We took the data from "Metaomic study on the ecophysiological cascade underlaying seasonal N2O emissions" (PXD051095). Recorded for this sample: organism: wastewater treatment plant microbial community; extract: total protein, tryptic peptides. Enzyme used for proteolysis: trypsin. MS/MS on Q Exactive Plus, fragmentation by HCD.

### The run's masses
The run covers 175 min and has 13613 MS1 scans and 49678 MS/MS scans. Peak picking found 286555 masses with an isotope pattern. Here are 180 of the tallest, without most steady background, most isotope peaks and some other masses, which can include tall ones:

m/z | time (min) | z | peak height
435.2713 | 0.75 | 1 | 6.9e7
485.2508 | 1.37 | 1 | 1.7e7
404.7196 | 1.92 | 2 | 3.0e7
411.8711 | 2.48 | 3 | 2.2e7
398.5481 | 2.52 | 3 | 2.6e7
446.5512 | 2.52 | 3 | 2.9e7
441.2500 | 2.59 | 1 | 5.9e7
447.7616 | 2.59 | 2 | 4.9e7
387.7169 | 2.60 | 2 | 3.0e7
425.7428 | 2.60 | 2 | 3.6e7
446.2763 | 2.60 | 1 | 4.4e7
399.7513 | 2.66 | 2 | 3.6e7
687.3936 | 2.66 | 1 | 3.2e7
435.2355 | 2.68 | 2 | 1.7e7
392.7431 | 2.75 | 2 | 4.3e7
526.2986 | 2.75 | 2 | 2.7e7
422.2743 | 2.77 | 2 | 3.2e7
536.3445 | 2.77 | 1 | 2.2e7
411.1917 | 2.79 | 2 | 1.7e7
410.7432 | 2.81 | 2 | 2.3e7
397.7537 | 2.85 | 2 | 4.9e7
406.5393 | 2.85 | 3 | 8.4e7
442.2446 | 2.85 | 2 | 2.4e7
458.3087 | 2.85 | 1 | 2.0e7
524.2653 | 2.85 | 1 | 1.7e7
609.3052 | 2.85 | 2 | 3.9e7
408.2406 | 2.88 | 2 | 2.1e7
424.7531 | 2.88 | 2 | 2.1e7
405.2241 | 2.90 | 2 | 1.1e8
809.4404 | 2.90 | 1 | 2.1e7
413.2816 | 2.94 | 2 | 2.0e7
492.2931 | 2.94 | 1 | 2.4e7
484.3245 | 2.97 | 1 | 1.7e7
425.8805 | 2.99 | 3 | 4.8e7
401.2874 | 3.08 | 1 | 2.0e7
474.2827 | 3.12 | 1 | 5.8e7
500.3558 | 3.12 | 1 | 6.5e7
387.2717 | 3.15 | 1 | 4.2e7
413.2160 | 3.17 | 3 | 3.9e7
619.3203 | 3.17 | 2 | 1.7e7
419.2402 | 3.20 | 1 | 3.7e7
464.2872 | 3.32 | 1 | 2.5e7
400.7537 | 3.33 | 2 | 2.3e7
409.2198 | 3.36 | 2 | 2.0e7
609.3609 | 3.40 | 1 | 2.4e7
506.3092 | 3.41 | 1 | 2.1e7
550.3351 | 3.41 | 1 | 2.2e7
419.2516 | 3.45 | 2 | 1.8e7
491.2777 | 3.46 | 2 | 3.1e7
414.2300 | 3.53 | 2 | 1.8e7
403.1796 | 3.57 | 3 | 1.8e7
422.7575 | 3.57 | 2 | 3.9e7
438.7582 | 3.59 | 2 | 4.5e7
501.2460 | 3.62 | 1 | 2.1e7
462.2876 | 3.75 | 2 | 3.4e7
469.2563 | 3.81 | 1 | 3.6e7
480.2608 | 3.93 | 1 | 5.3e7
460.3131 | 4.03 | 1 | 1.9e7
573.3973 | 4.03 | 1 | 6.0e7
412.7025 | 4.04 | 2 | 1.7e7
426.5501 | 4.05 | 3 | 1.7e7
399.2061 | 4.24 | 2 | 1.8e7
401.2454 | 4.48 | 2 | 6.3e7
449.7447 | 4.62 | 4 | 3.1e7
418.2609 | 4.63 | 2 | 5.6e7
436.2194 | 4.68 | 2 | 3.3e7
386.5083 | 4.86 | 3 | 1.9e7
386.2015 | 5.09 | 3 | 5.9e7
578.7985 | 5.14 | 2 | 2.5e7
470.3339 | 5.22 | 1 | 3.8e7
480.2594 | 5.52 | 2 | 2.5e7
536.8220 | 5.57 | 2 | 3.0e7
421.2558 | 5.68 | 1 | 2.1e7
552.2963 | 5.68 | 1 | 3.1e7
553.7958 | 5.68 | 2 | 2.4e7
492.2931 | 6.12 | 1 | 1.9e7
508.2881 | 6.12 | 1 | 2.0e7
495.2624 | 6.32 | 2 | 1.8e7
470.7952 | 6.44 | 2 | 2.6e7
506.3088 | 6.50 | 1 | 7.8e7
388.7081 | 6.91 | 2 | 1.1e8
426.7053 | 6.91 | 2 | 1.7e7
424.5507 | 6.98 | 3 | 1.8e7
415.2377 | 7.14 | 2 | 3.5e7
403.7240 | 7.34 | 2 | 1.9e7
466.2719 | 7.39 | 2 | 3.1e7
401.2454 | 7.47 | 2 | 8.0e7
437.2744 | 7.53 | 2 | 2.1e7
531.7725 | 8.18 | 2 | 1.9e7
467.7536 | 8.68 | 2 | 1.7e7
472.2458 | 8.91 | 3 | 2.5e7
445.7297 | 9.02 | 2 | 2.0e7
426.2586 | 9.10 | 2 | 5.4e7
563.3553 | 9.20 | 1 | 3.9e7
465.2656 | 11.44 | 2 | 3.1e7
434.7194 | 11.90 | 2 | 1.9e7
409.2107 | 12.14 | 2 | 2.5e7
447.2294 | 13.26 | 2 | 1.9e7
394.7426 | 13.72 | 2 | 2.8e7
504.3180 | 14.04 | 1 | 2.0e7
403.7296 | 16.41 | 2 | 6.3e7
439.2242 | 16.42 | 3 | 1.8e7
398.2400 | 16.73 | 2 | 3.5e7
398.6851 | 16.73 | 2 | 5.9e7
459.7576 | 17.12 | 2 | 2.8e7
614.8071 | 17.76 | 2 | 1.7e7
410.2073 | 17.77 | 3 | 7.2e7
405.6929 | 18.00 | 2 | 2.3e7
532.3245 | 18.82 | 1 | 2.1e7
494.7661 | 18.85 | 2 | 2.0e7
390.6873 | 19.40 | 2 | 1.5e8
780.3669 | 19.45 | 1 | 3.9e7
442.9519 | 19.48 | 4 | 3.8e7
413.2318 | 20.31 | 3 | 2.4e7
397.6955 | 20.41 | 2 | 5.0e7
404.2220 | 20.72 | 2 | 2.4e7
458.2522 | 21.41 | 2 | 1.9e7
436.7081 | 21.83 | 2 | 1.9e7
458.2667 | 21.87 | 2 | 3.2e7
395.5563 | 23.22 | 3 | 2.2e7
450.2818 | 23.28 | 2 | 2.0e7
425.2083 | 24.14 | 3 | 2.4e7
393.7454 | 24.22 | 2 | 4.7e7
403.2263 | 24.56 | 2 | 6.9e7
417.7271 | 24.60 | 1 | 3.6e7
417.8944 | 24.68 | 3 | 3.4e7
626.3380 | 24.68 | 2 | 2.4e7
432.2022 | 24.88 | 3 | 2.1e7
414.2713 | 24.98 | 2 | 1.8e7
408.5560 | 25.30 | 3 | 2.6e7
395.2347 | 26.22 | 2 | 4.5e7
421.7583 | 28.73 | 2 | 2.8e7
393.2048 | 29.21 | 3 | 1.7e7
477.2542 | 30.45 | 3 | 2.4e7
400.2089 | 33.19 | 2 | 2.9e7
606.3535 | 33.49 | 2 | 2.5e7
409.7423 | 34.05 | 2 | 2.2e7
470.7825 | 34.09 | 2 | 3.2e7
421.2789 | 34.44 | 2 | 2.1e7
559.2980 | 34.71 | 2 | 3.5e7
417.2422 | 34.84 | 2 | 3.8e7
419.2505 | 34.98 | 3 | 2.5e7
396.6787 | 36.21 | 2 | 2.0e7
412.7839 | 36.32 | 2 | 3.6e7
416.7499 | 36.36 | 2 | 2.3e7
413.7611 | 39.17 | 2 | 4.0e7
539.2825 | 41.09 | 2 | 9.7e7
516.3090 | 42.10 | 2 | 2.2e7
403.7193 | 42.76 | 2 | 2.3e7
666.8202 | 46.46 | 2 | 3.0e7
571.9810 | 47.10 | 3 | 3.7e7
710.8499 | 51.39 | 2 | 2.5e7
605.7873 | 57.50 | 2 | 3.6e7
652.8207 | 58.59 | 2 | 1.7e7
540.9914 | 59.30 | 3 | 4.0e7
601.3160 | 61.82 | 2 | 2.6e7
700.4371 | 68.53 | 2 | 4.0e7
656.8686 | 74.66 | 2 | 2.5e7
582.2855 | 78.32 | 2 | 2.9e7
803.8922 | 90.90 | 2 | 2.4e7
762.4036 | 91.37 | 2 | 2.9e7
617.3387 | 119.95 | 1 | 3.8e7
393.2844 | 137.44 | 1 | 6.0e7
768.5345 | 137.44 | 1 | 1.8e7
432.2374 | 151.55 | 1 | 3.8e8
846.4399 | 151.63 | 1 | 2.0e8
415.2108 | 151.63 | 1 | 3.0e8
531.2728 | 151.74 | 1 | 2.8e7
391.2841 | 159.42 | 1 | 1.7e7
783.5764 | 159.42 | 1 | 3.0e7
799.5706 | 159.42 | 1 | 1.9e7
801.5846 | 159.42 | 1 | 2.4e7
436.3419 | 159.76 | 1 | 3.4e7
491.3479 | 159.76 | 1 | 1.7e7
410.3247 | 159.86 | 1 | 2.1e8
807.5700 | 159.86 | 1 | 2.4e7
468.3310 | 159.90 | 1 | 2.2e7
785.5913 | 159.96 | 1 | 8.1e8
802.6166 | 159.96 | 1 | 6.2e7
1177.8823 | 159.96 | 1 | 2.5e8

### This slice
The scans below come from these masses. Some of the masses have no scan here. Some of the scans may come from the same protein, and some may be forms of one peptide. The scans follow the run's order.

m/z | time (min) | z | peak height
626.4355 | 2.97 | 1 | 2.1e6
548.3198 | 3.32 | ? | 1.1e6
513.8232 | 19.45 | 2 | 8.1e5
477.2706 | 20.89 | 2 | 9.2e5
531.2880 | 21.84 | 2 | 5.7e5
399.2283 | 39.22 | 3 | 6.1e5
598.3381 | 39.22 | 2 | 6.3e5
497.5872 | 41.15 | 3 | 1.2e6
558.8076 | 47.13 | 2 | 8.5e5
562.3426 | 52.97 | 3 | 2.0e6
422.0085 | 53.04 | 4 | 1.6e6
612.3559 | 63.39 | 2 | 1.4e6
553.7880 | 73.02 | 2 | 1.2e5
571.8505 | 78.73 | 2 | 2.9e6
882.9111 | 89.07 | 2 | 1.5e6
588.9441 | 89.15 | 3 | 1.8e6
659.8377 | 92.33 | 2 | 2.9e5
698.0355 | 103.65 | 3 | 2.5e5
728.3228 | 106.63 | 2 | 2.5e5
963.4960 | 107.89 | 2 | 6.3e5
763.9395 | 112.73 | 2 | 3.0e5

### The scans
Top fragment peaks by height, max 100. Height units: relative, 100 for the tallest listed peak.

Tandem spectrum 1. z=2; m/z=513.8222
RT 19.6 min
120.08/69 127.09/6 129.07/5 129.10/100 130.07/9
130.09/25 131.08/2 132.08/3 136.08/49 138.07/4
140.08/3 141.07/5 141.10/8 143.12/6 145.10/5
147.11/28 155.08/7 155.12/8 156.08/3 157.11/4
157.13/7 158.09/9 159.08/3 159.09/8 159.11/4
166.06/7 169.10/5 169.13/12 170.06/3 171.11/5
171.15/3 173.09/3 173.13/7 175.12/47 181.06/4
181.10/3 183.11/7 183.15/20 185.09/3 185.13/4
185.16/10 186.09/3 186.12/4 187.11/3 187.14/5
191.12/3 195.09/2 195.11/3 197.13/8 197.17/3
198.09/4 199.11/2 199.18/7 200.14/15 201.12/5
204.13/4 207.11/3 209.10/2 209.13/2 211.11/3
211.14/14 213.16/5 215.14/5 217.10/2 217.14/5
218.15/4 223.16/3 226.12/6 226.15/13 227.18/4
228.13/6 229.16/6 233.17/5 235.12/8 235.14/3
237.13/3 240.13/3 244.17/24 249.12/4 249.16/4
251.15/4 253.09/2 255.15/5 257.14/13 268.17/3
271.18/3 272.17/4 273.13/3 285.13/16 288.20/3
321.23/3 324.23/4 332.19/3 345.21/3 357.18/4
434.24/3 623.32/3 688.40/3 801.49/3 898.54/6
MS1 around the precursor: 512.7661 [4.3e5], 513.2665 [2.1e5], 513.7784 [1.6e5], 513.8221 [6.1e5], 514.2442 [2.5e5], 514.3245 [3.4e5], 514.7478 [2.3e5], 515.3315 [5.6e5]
Hits:
  KPLIIMSPK, 0.90
Peak annotations:
ion	m/z
y1-H2O	129.10
y1-NH3	130.09
y1	147.11
b2-NH3	209.13
b4-NH3++	218.15
b2	226.15
y2	244.17
b3-H2O	321.23
y6	688.40
y7	801.49
y8	898.54

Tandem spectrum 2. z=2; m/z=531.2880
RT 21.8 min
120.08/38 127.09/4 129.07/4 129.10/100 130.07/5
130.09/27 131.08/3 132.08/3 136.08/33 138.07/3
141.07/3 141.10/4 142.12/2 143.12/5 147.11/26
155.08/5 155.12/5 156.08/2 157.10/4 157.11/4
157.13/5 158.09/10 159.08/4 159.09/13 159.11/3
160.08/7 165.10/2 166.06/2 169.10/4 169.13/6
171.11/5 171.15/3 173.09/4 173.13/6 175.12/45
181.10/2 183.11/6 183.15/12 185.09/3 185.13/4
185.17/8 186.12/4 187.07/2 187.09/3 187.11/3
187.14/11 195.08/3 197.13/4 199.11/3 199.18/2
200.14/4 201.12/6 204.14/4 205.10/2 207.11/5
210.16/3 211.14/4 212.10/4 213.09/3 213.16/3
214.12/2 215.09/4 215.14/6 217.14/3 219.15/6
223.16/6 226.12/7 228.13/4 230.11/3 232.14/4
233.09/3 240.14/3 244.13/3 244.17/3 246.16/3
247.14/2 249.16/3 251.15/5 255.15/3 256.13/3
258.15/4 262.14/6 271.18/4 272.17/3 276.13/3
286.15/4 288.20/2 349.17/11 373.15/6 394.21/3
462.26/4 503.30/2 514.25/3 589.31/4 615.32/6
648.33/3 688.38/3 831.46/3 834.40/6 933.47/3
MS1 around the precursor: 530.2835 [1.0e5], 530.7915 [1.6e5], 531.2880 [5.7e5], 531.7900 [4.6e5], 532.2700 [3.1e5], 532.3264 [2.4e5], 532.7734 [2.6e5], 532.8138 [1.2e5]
Hits:
  KVDAWISDK, 0.90
Peak annotations:
ion	m/z
y1-H2O	129.10
y1-NH3	130.09
y1	147.11
Imm-W	159.09
b4-NH3++	199.11
b2-H2O	210.16
b2-NH3	211.14
y2-H2O	244.13
y2	262.14
y3	349.17
y4	462.26
y5	648.33
y7	834.40
y8	933.47

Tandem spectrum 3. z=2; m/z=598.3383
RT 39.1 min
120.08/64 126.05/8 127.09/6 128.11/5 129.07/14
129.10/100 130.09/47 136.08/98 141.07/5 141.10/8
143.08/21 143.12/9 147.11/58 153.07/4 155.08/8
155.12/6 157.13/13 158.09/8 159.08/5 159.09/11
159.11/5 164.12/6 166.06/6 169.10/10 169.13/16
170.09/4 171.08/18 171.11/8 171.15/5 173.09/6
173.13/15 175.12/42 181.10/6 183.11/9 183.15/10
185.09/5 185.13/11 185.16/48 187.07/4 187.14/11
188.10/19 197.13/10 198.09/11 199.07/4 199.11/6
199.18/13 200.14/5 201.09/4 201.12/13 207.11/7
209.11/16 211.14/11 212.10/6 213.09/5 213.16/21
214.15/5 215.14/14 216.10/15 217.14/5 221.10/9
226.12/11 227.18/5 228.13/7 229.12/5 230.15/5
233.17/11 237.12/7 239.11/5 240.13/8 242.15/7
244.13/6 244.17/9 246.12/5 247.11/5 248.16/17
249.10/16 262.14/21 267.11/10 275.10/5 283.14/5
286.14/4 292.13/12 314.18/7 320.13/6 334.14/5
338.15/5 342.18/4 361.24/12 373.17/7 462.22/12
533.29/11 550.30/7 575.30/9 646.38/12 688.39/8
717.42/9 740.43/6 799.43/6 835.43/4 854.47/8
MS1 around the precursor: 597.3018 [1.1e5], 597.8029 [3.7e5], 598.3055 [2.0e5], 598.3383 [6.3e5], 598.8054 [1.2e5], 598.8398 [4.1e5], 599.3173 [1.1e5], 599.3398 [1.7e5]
Hits:
  VLEHAIGDLTK, 0.99
Peak annotations:
ion	m/z
y1-H2O	129.10
y1-NH3	130.09
y1	147.11
a2	185.16
b2	213.16
y2-H2O	230.15
internal-AIG	242.15
y2	248.16
internal-IGD	286.14
internal-EHA-H2O	320.13
internal-EHA	338.15
y3	361.24
y5	533.29
b5	550.30
y6	646.38
y7	717.42
b8	835.43
y8	854.47

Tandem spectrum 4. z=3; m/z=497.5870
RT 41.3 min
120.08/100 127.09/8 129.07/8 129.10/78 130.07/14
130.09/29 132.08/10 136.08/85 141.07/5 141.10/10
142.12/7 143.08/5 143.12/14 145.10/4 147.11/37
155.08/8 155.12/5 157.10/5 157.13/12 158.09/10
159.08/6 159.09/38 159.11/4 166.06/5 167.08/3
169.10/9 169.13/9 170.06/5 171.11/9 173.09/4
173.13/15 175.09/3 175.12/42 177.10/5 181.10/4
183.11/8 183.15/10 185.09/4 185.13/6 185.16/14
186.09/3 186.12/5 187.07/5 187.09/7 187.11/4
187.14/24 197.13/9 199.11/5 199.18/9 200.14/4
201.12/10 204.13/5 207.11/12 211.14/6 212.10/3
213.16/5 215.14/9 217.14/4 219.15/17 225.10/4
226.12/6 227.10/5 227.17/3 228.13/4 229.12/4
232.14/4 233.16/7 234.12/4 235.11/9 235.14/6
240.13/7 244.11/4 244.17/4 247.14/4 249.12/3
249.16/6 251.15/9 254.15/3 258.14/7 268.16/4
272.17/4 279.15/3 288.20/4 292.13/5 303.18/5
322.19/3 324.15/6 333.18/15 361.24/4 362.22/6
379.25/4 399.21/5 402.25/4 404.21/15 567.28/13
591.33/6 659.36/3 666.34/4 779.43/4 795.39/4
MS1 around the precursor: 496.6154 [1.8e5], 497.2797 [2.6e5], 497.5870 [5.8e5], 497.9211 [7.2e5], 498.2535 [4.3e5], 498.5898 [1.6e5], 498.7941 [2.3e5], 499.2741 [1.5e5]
Hits:
  KIHWMEVYAGEK, 0.99
Peak annotations:
ion	m/z
y1-H2O	129.10
y1-NH3	130.09
Imm-Y	136.08
y1	147.11
Imm-W	159.09
y2-H2O	258.14
internal-YAG	292.13
y3	333.18
b3-H2O	361.24
b3-NH3	362.22
b3	379.25
y4	404.21
y5	567.28
y6	666.34
y7	795.39

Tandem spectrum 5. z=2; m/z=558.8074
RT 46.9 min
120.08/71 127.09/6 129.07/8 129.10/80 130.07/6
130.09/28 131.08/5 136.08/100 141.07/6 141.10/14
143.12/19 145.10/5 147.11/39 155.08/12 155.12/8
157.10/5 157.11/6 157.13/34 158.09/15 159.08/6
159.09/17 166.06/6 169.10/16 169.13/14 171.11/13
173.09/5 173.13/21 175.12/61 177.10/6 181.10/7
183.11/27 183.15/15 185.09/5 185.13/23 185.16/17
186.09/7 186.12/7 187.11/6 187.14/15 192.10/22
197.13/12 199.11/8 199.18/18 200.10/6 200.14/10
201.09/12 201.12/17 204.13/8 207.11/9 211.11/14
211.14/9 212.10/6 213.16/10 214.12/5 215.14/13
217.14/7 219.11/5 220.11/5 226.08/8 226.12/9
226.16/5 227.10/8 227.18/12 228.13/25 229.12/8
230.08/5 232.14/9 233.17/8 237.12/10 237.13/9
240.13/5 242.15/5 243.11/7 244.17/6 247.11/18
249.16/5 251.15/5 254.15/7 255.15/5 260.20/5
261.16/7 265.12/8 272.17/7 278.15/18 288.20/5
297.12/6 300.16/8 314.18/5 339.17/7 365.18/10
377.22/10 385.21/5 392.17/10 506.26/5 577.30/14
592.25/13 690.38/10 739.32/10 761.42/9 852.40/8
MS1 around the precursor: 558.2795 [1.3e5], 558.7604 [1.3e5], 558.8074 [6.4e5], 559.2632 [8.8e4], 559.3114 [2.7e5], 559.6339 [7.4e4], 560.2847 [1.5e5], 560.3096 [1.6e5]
Hits:
  LNQALAEVMK, 0.90
Peak annotations:
ion	m/z
y1-H2O	129.10
y1-NH3	130.09
y1	147.11
a2	200.14
b2-NH3	211.11
b2	228.13
y2	278.15
b3-NH3	339.17
y3	377.22
y4	506.26
y5	577.30
y6	690.38
y7	761.42

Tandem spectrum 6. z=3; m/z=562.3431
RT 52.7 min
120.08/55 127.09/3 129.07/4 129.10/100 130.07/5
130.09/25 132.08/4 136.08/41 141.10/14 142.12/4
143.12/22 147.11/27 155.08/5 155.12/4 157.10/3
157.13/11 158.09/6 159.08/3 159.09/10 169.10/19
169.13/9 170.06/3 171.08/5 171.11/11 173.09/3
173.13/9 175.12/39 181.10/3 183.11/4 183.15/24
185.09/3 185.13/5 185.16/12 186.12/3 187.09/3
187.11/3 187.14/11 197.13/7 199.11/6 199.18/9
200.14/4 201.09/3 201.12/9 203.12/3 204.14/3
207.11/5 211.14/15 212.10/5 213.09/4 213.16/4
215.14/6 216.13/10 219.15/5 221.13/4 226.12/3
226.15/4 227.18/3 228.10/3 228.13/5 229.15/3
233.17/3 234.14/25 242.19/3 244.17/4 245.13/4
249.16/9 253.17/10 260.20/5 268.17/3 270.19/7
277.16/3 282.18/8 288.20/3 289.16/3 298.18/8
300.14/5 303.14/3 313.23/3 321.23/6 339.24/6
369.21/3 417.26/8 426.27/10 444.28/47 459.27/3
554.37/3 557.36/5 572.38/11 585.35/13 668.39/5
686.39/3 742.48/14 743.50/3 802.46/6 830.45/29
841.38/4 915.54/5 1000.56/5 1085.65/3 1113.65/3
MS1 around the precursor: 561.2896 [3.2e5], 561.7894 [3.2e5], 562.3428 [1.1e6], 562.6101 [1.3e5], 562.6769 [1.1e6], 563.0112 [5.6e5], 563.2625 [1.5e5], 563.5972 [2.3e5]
Hits:
  IRFPATSGIGIKPISK, 0.99
Peak annotations:
ion	m/z
Imm-F	120.08
b2-NH3++	127.09
y1-H2O	129.10
y1-NH3	130.09
y1	147.11
y2-H2O	216.13
internal-GIG	228.13
y2	234.14
b2-NH3	253.17
b2	270.19
internal-PIS	298.18
internal-IKP	339.24
b3	417.26
y4-H2O	426.27
y4	444.28
y5-H2O	554.37
a5	557.36
y5	572.38
b5	585.35
b6-H2O	668.39
y7	742.48
a8	802.46
b8	830.45
b10	1000.56
a11	1085.65
b11	1113.65

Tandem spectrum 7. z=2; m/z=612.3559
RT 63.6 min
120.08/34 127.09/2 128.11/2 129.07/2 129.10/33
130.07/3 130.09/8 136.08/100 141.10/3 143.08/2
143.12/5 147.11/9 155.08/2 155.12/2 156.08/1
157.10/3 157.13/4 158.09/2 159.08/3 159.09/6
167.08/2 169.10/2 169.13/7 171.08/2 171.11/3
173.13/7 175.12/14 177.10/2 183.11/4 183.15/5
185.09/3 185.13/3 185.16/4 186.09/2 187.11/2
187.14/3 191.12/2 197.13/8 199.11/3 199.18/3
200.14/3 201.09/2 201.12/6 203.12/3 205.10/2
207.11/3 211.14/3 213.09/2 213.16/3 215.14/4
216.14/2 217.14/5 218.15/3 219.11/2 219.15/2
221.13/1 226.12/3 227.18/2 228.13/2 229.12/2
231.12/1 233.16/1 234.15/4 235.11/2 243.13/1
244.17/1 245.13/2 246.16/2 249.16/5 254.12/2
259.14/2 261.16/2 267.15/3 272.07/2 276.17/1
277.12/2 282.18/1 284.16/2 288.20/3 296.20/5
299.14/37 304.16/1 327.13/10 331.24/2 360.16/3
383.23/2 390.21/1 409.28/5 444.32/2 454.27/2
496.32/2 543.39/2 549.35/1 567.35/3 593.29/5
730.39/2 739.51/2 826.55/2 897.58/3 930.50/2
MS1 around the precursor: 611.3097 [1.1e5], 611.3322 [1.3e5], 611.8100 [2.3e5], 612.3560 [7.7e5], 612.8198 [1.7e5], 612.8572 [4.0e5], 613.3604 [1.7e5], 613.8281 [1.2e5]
Hits:
  YYASPVVLIAK, 0.99
Peak annotations:
ion	m/z
y1-H2O	129.10
y1-NH3	130.09
Imm-Y	136.08
y1	147.11
y2-H2O	200.14
y2-NH3	201.12
y2	218.15
internal-SPV	284.16
internal-PVV	296.20
a2	299.14
b2	327.13
y3	331.24
internal-SPVV	383.23
internal-PVVL	409.28
y4	444.32
y5	543.39
y7	739.51
y8	826.55
y9	897.58

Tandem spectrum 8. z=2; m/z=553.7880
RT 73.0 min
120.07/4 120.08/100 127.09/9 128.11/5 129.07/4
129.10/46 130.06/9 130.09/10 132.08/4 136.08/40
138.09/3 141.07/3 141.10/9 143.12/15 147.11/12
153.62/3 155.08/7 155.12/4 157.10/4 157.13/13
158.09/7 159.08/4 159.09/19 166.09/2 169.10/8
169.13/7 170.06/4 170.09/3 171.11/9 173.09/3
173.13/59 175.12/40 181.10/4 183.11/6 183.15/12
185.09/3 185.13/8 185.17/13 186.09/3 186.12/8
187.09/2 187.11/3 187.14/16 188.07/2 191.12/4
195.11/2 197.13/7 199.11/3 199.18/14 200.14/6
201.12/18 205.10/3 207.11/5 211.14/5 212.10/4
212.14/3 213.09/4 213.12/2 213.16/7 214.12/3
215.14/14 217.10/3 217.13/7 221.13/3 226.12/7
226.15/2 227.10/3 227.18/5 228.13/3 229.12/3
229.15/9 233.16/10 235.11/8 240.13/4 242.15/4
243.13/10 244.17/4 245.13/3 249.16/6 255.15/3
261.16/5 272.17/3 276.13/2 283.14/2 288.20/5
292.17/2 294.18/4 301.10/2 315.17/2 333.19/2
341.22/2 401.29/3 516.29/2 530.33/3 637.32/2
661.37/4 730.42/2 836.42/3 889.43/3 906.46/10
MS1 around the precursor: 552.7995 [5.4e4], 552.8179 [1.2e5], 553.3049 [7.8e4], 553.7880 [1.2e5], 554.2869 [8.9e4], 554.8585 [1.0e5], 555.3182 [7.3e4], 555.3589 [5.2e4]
Hits:
  TVNMMELIR, 0.99
Peak annotations:
ion	m/z
y1-NH3	158.09
a2	173.13
y1	175.12
b2-H2O	183.11
b2	201.12
y2	288.20
b3	315.17
y3	401.29
y4	530.33
y5	661.37
y7-NH3	889.43
y7	906.46

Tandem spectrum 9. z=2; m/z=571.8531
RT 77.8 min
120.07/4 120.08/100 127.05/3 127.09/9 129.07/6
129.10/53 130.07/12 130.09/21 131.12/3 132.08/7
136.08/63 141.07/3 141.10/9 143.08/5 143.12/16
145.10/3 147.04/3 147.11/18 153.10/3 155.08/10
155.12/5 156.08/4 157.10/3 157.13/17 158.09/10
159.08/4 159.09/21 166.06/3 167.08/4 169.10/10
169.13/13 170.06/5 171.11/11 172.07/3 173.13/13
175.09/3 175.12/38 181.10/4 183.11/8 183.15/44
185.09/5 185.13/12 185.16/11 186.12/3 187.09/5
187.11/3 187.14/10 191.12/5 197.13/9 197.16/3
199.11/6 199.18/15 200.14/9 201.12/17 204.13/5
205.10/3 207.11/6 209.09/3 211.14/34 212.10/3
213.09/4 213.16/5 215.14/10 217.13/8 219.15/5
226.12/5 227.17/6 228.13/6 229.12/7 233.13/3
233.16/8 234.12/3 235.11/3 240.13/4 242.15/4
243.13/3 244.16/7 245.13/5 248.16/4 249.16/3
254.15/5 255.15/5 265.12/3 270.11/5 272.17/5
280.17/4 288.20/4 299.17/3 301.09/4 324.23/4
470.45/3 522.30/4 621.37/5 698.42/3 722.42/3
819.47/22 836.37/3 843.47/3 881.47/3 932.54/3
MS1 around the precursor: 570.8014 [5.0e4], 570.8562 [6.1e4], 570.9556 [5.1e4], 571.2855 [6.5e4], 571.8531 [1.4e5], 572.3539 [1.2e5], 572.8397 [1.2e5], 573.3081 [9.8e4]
Hits:
  LPIPTVFVTR, 0.95
Peak annotations:
ion	m/z
Imm-F	120.08
y1-NH3	158.09
y1	175.12
a2	183.15
b2	211.14
b3	324.23
y4	522.30
y5	621.37
y6	722.42
y7	819.47
y8	932.54

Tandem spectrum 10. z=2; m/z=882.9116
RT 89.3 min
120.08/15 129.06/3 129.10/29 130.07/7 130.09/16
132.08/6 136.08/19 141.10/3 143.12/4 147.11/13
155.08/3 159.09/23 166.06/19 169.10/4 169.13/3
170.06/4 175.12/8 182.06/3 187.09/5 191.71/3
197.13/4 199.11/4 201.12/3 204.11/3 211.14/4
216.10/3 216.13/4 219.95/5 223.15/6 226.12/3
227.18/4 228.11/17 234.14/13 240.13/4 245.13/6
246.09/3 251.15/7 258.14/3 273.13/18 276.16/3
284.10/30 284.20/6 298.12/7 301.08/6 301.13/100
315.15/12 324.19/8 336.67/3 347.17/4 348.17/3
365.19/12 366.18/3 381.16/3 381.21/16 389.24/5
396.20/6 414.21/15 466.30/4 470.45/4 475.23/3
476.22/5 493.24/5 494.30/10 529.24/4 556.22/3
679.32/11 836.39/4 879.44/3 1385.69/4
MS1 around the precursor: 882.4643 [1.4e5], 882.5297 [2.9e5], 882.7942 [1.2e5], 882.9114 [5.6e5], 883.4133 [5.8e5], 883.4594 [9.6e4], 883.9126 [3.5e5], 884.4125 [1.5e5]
Hits:
  YHLDGWNTVWQMSK, 0.99
Peak annotations:
ion	m/z
y1-H2O	129.10
y1-NH3	130.09
Imm-Y	136.08
y1	147.11
Imm-W	159.09
internal-TV	201.12
internal-NT	216.10
y2-H2O	216.13
internal-HL-CO	223.15
y2	234.14
internal-HL	251.15
a2	273.13
b2	301.13
internal-WQ	315.15
y3-H2O	347.17
y3	365.19
internal-HLD	366.18
b3-H2O	396.20
b3	414.21
y4-H2O	475.23
y4-NH3	476.22
y4	493.24
b4	529.24
y5	679.32
y7	879.44

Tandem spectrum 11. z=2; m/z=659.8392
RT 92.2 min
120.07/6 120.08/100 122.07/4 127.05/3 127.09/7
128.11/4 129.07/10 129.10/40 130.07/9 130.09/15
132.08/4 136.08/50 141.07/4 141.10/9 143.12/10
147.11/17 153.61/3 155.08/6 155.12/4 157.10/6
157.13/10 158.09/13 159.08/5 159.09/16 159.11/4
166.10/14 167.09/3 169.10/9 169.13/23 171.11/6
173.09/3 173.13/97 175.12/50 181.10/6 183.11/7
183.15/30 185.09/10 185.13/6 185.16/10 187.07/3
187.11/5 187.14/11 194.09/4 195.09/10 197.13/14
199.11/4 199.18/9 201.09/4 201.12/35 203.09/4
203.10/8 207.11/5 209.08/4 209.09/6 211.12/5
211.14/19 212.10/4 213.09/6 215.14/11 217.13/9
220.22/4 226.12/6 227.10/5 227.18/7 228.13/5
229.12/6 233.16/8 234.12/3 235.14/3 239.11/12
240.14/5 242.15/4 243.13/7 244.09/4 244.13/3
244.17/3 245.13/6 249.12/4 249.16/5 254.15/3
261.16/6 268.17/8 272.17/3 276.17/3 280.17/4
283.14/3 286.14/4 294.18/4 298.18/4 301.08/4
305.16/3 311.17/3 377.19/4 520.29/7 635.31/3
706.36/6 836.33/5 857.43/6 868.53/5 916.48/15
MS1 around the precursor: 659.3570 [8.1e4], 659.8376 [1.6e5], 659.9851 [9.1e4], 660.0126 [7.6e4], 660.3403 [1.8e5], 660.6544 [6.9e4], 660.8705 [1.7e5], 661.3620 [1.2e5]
Hits:
  SLTDPVADMLTR, 0.35
Peak annotations:
ion	m/z
y1-NH3	158.09
a2	173.13
y1	175.12
b2-H2O	183.11
b2	201.12
internal-PVA	268.17
y2	276.17
internal-VAD	286.14
y4	520.29
y5	635.31
y6	706.36

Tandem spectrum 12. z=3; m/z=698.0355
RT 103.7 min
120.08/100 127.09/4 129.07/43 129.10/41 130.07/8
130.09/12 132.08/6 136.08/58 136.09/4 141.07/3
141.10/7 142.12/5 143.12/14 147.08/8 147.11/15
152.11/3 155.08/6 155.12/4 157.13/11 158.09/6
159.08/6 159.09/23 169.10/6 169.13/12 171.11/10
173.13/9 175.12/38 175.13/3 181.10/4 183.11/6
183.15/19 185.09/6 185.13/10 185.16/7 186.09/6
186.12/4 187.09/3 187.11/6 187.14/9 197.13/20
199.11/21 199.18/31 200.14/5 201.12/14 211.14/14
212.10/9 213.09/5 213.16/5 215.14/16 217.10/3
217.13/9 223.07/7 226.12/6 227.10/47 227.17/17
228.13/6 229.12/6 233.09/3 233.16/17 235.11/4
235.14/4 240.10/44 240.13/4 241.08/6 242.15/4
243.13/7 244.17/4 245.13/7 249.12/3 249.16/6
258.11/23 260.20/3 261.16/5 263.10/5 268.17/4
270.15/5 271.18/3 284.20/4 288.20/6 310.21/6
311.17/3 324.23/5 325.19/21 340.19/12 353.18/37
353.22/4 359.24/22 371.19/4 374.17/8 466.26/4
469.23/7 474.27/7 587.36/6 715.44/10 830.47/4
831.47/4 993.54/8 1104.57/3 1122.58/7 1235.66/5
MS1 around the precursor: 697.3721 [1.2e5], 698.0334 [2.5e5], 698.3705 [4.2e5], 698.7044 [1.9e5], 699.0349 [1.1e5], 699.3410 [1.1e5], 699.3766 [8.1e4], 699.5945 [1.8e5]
Hits:
  EQIIFPEIEYDKIDALR, 0.99
Peak annotations:
ion	m/z
Imm-F	120.08
Imm-Y	136.08
y1-NH3	158.09
y1	175.12
b2-H2O	240.10
b2-NH3	241.08
b2	258.11
y2-NH3	271.18
y2	288.20
internal-PEI	340.19
b3-H2O	353.18
y3	359.24
b3	371.19
internal-FPE	374.17
b4-H2O	466.26
internal-PEIE	469.23
y4	474.27
y5	587.36
y6	715.44
y7	830.47
y7 13C	831.47
y8	993.54
y9-H2O	1104.57
y9	1122.58
y10	1235.66

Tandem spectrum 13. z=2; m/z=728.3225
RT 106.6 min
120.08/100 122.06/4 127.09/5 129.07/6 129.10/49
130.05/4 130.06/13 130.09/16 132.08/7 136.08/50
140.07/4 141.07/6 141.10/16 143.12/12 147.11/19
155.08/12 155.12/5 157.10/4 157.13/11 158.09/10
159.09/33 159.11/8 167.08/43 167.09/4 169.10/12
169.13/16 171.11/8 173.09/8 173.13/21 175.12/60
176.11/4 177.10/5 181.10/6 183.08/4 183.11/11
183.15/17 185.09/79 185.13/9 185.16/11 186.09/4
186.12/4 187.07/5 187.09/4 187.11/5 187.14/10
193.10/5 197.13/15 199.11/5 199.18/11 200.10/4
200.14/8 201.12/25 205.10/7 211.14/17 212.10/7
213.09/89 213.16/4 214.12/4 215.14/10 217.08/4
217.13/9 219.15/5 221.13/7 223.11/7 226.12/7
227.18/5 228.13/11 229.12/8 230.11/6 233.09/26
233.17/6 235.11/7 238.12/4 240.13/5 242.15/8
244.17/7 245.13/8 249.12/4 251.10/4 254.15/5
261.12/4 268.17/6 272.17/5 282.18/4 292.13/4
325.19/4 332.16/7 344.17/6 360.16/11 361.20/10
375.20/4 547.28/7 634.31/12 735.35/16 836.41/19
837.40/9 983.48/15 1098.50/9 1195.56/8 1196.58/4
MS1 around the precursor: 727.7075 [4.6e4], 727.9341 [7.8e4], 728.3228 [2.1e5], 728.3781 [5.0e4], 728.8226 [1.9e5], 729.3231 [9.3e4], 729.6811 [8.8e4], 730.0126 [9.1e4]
Hits:
  EMPDFTTSWWR, 0.99
Peak annotations:
ion	m/z
Imm-F	120.08
y1-NH3	158.09
Imm-W	159.09
y1	175.12
a2	233.09
y2-NH3	344.17
internal-PDF	360.16
y2	361.20
y3	547.28
y4	634.31
y5	735.35
y6	836.41
y7	983.48
y8	1098.50
y9	1195.56

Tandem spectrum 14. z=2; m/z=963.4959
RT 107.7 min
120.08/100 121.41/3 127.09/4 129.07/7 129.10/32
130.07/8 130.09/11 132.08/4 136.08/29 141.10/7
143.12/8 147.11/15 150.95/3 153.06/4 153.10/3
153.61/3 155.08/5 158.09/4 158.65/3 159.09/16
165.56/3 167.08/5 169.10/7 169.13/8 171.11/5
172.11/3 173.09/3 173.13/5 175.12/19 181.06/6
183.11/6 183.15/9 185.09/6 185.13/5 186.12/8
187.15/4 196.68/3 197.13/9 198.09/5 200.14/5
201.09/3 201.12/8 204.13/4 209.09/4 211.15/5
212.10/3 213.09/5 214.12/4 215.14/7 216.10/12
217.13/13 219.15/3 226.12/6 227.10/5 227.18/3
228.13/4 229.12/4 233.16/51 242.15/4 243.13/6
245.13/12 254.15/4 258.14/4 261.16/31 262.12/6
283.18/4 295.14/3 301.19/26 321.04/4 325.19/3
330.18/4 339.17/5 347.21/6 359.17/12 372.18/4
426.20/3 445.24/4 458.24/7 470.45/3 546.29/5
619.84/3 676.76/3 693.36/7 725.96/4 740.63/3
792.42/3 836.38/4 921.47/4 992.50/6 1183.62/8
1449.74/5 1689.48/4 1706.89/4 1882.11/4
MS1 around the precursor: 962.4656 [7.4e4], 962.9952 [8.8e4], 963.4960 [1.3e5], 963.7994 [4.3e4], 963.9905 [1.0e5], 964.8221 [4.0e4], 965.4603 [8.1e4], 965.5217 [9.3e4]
Hits:
  FLSQPFNVAEVFTGSPGK as its M+1 isotope, 0.99
Peak annotations:
ion	m/z
Imm-F	120.08
y1-H2O	129.10
y1-NH3	130.09
y1	147.11
y2-H2O	186.12
y2	204.13
a2	233.16
b2	261.16
y3-H2O	283.18
y3	301.19
b3-H2O	330.18
internal-PFN	359.17
y5	445.24
b4-H2O	458.24
y6	546.29
y7	693.36
y8	792.42
y9	921.47
y10	992.50
y14	1449.74

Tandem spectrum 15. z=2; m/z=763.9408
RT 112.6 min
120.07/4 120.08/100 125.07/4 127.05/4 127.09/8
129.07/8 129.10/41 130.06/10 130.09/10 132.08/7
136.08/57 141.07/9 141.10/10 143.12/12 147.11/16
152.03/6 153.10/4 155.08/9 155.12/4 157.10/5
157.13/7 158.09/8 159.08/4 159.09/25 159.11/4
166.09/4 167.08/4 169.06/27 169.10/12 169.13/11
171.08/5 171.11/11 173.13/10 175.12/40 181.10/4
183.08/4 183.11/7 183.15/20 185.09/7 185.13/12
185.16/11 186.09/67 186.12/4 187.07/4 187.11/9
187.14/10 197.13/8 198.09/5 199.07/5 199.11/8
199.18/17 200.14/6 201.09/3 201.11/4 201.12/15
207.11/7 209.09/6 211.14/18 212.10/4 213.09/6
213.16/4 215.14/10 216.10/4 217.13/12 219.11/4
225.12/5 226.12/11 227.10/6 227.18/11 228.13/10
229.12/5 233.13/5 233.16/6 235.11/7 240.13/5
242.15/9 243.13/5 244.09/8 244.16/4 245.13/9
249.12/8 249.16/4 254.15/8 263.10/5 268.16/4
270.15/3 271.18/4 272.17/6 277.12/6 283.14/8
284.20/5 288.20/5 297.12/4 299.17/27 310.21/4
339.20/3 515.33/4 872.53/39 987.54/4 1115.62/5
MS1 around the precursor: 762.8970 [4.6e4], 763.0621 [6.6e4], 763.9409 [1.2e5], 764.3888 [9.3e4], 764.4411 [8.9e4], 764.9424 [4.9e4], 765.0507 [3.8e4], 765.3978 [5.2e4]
Hits:
  GQLLQDPFLNILR, 0.99
Peak annotations:
ion	m/z
Imm-F	120.08
a2	158.09
b2-NH3	169.06
y1	175.12
b2	186.09
a3	271.18
y2	288.20
b3	299.17
y4	515.33
y7	872.53
y9	1115.62

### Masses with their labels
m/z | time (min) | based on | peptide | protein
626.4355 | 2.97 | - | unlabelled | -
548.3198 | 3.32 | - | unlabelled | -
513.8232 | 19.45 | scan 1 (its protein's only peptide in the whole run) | KPLIIMSPK | 2-oxoglutarate dehydrogenase E1 component (A0A1H9GM20) (rests on one peptide)
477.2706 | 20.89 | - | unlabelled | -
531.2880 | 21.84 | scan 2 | KVDAWISDK | Sulfate starvation-induced protein 7 (A0A080LZZ0)
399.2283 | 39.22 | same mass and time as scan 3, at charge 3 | VLEHAIGDLTK | rplE
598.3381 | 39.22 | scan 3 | VLEHAIGDLTK | rplE
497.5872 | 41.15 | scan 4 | KIHWMEVYAGEK | icd
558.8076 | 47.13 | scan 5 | LNQALAEVMK | Sulfate starvation-induced protein 7 (A0A080LZZ0)
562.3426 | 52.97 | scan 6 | IRFPATSGIGIKPISK | icd
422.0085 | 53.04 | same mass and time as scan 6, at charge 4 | IRFPATSGIGIKPISK | icd
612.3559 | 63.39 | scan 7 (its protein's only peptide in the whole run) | YYASPVVLIAK | Lysine-arginine-ornithine-binding periplasmic protein (A0A5S4EPJ8) (rests on one peptide)
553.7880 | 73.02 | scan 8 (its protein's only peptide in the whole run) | TVNMMELIR | atpD (rests on one peptide)
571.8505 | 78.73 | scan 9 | LPIPTVFVTR | rplP
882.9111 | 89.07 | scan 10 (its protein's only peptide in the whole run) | YHLDGWNTVWQMSK | SLH domain-containing protein (R4Z0P3) (rests on one peptide)
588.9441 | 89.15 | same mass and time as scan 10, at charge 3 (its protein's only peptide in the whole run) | YHLDGWNTVWQMSK | SLH domain-containing protein (R4Z0P3) (rests on one peptide)
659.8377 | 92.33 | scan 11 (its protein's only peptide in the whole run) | SLTDPVADMLTR (only a guess) | rpsH, if the peptide is right (rests on one peptide)
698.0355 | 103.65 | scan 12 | EQIIFPEIEYDKIDALR | rplE
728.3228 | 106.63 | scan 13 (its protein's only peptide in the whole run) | EMPDFTTSWWR | Metal transporter (A0ABX1TUJ9) (rests on one peptide)
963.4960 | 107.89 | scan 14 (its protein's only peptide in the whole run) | FLSQPFNVAEVFTGSPGK as its M+1 isotope | atpD (rests on one peptide)
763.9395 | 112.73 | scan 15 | GQLLQDPFLNILR | hfq

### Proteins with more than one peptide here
- Scans 2 and 5: 2 peptides of Sulfate starvation-induced protein 7 (fliY_2, A0A080LZZ0, Candidatus Accumulibacter). These scans cover residues 179-187 and 228-237 of its 257 residues.
- Scans 3 and 12: 2 peptides of Large ribosomal subunit protein uL5 (rplE, A0A6A7RWV2, Candidatus Accumulibacter). These scans cover residues 49-59 and 134-150 of its 179 residues.
- Scans 4 and 6: 2 peptides of Isocitrate dehydrogenase [NADP] (icd, A0A080LXJ8, Candidatus Accumulibacter). These scans cover residues 60-71 and 186-201 of its 409 residues.
- Scans 8 and 14: 2 peptides of ATP synthase subunit beta (atpD, A0A285BZF5, Nitrosomonas ureae). These scans cover residues 155-163 and 398-415 of its 459 residues.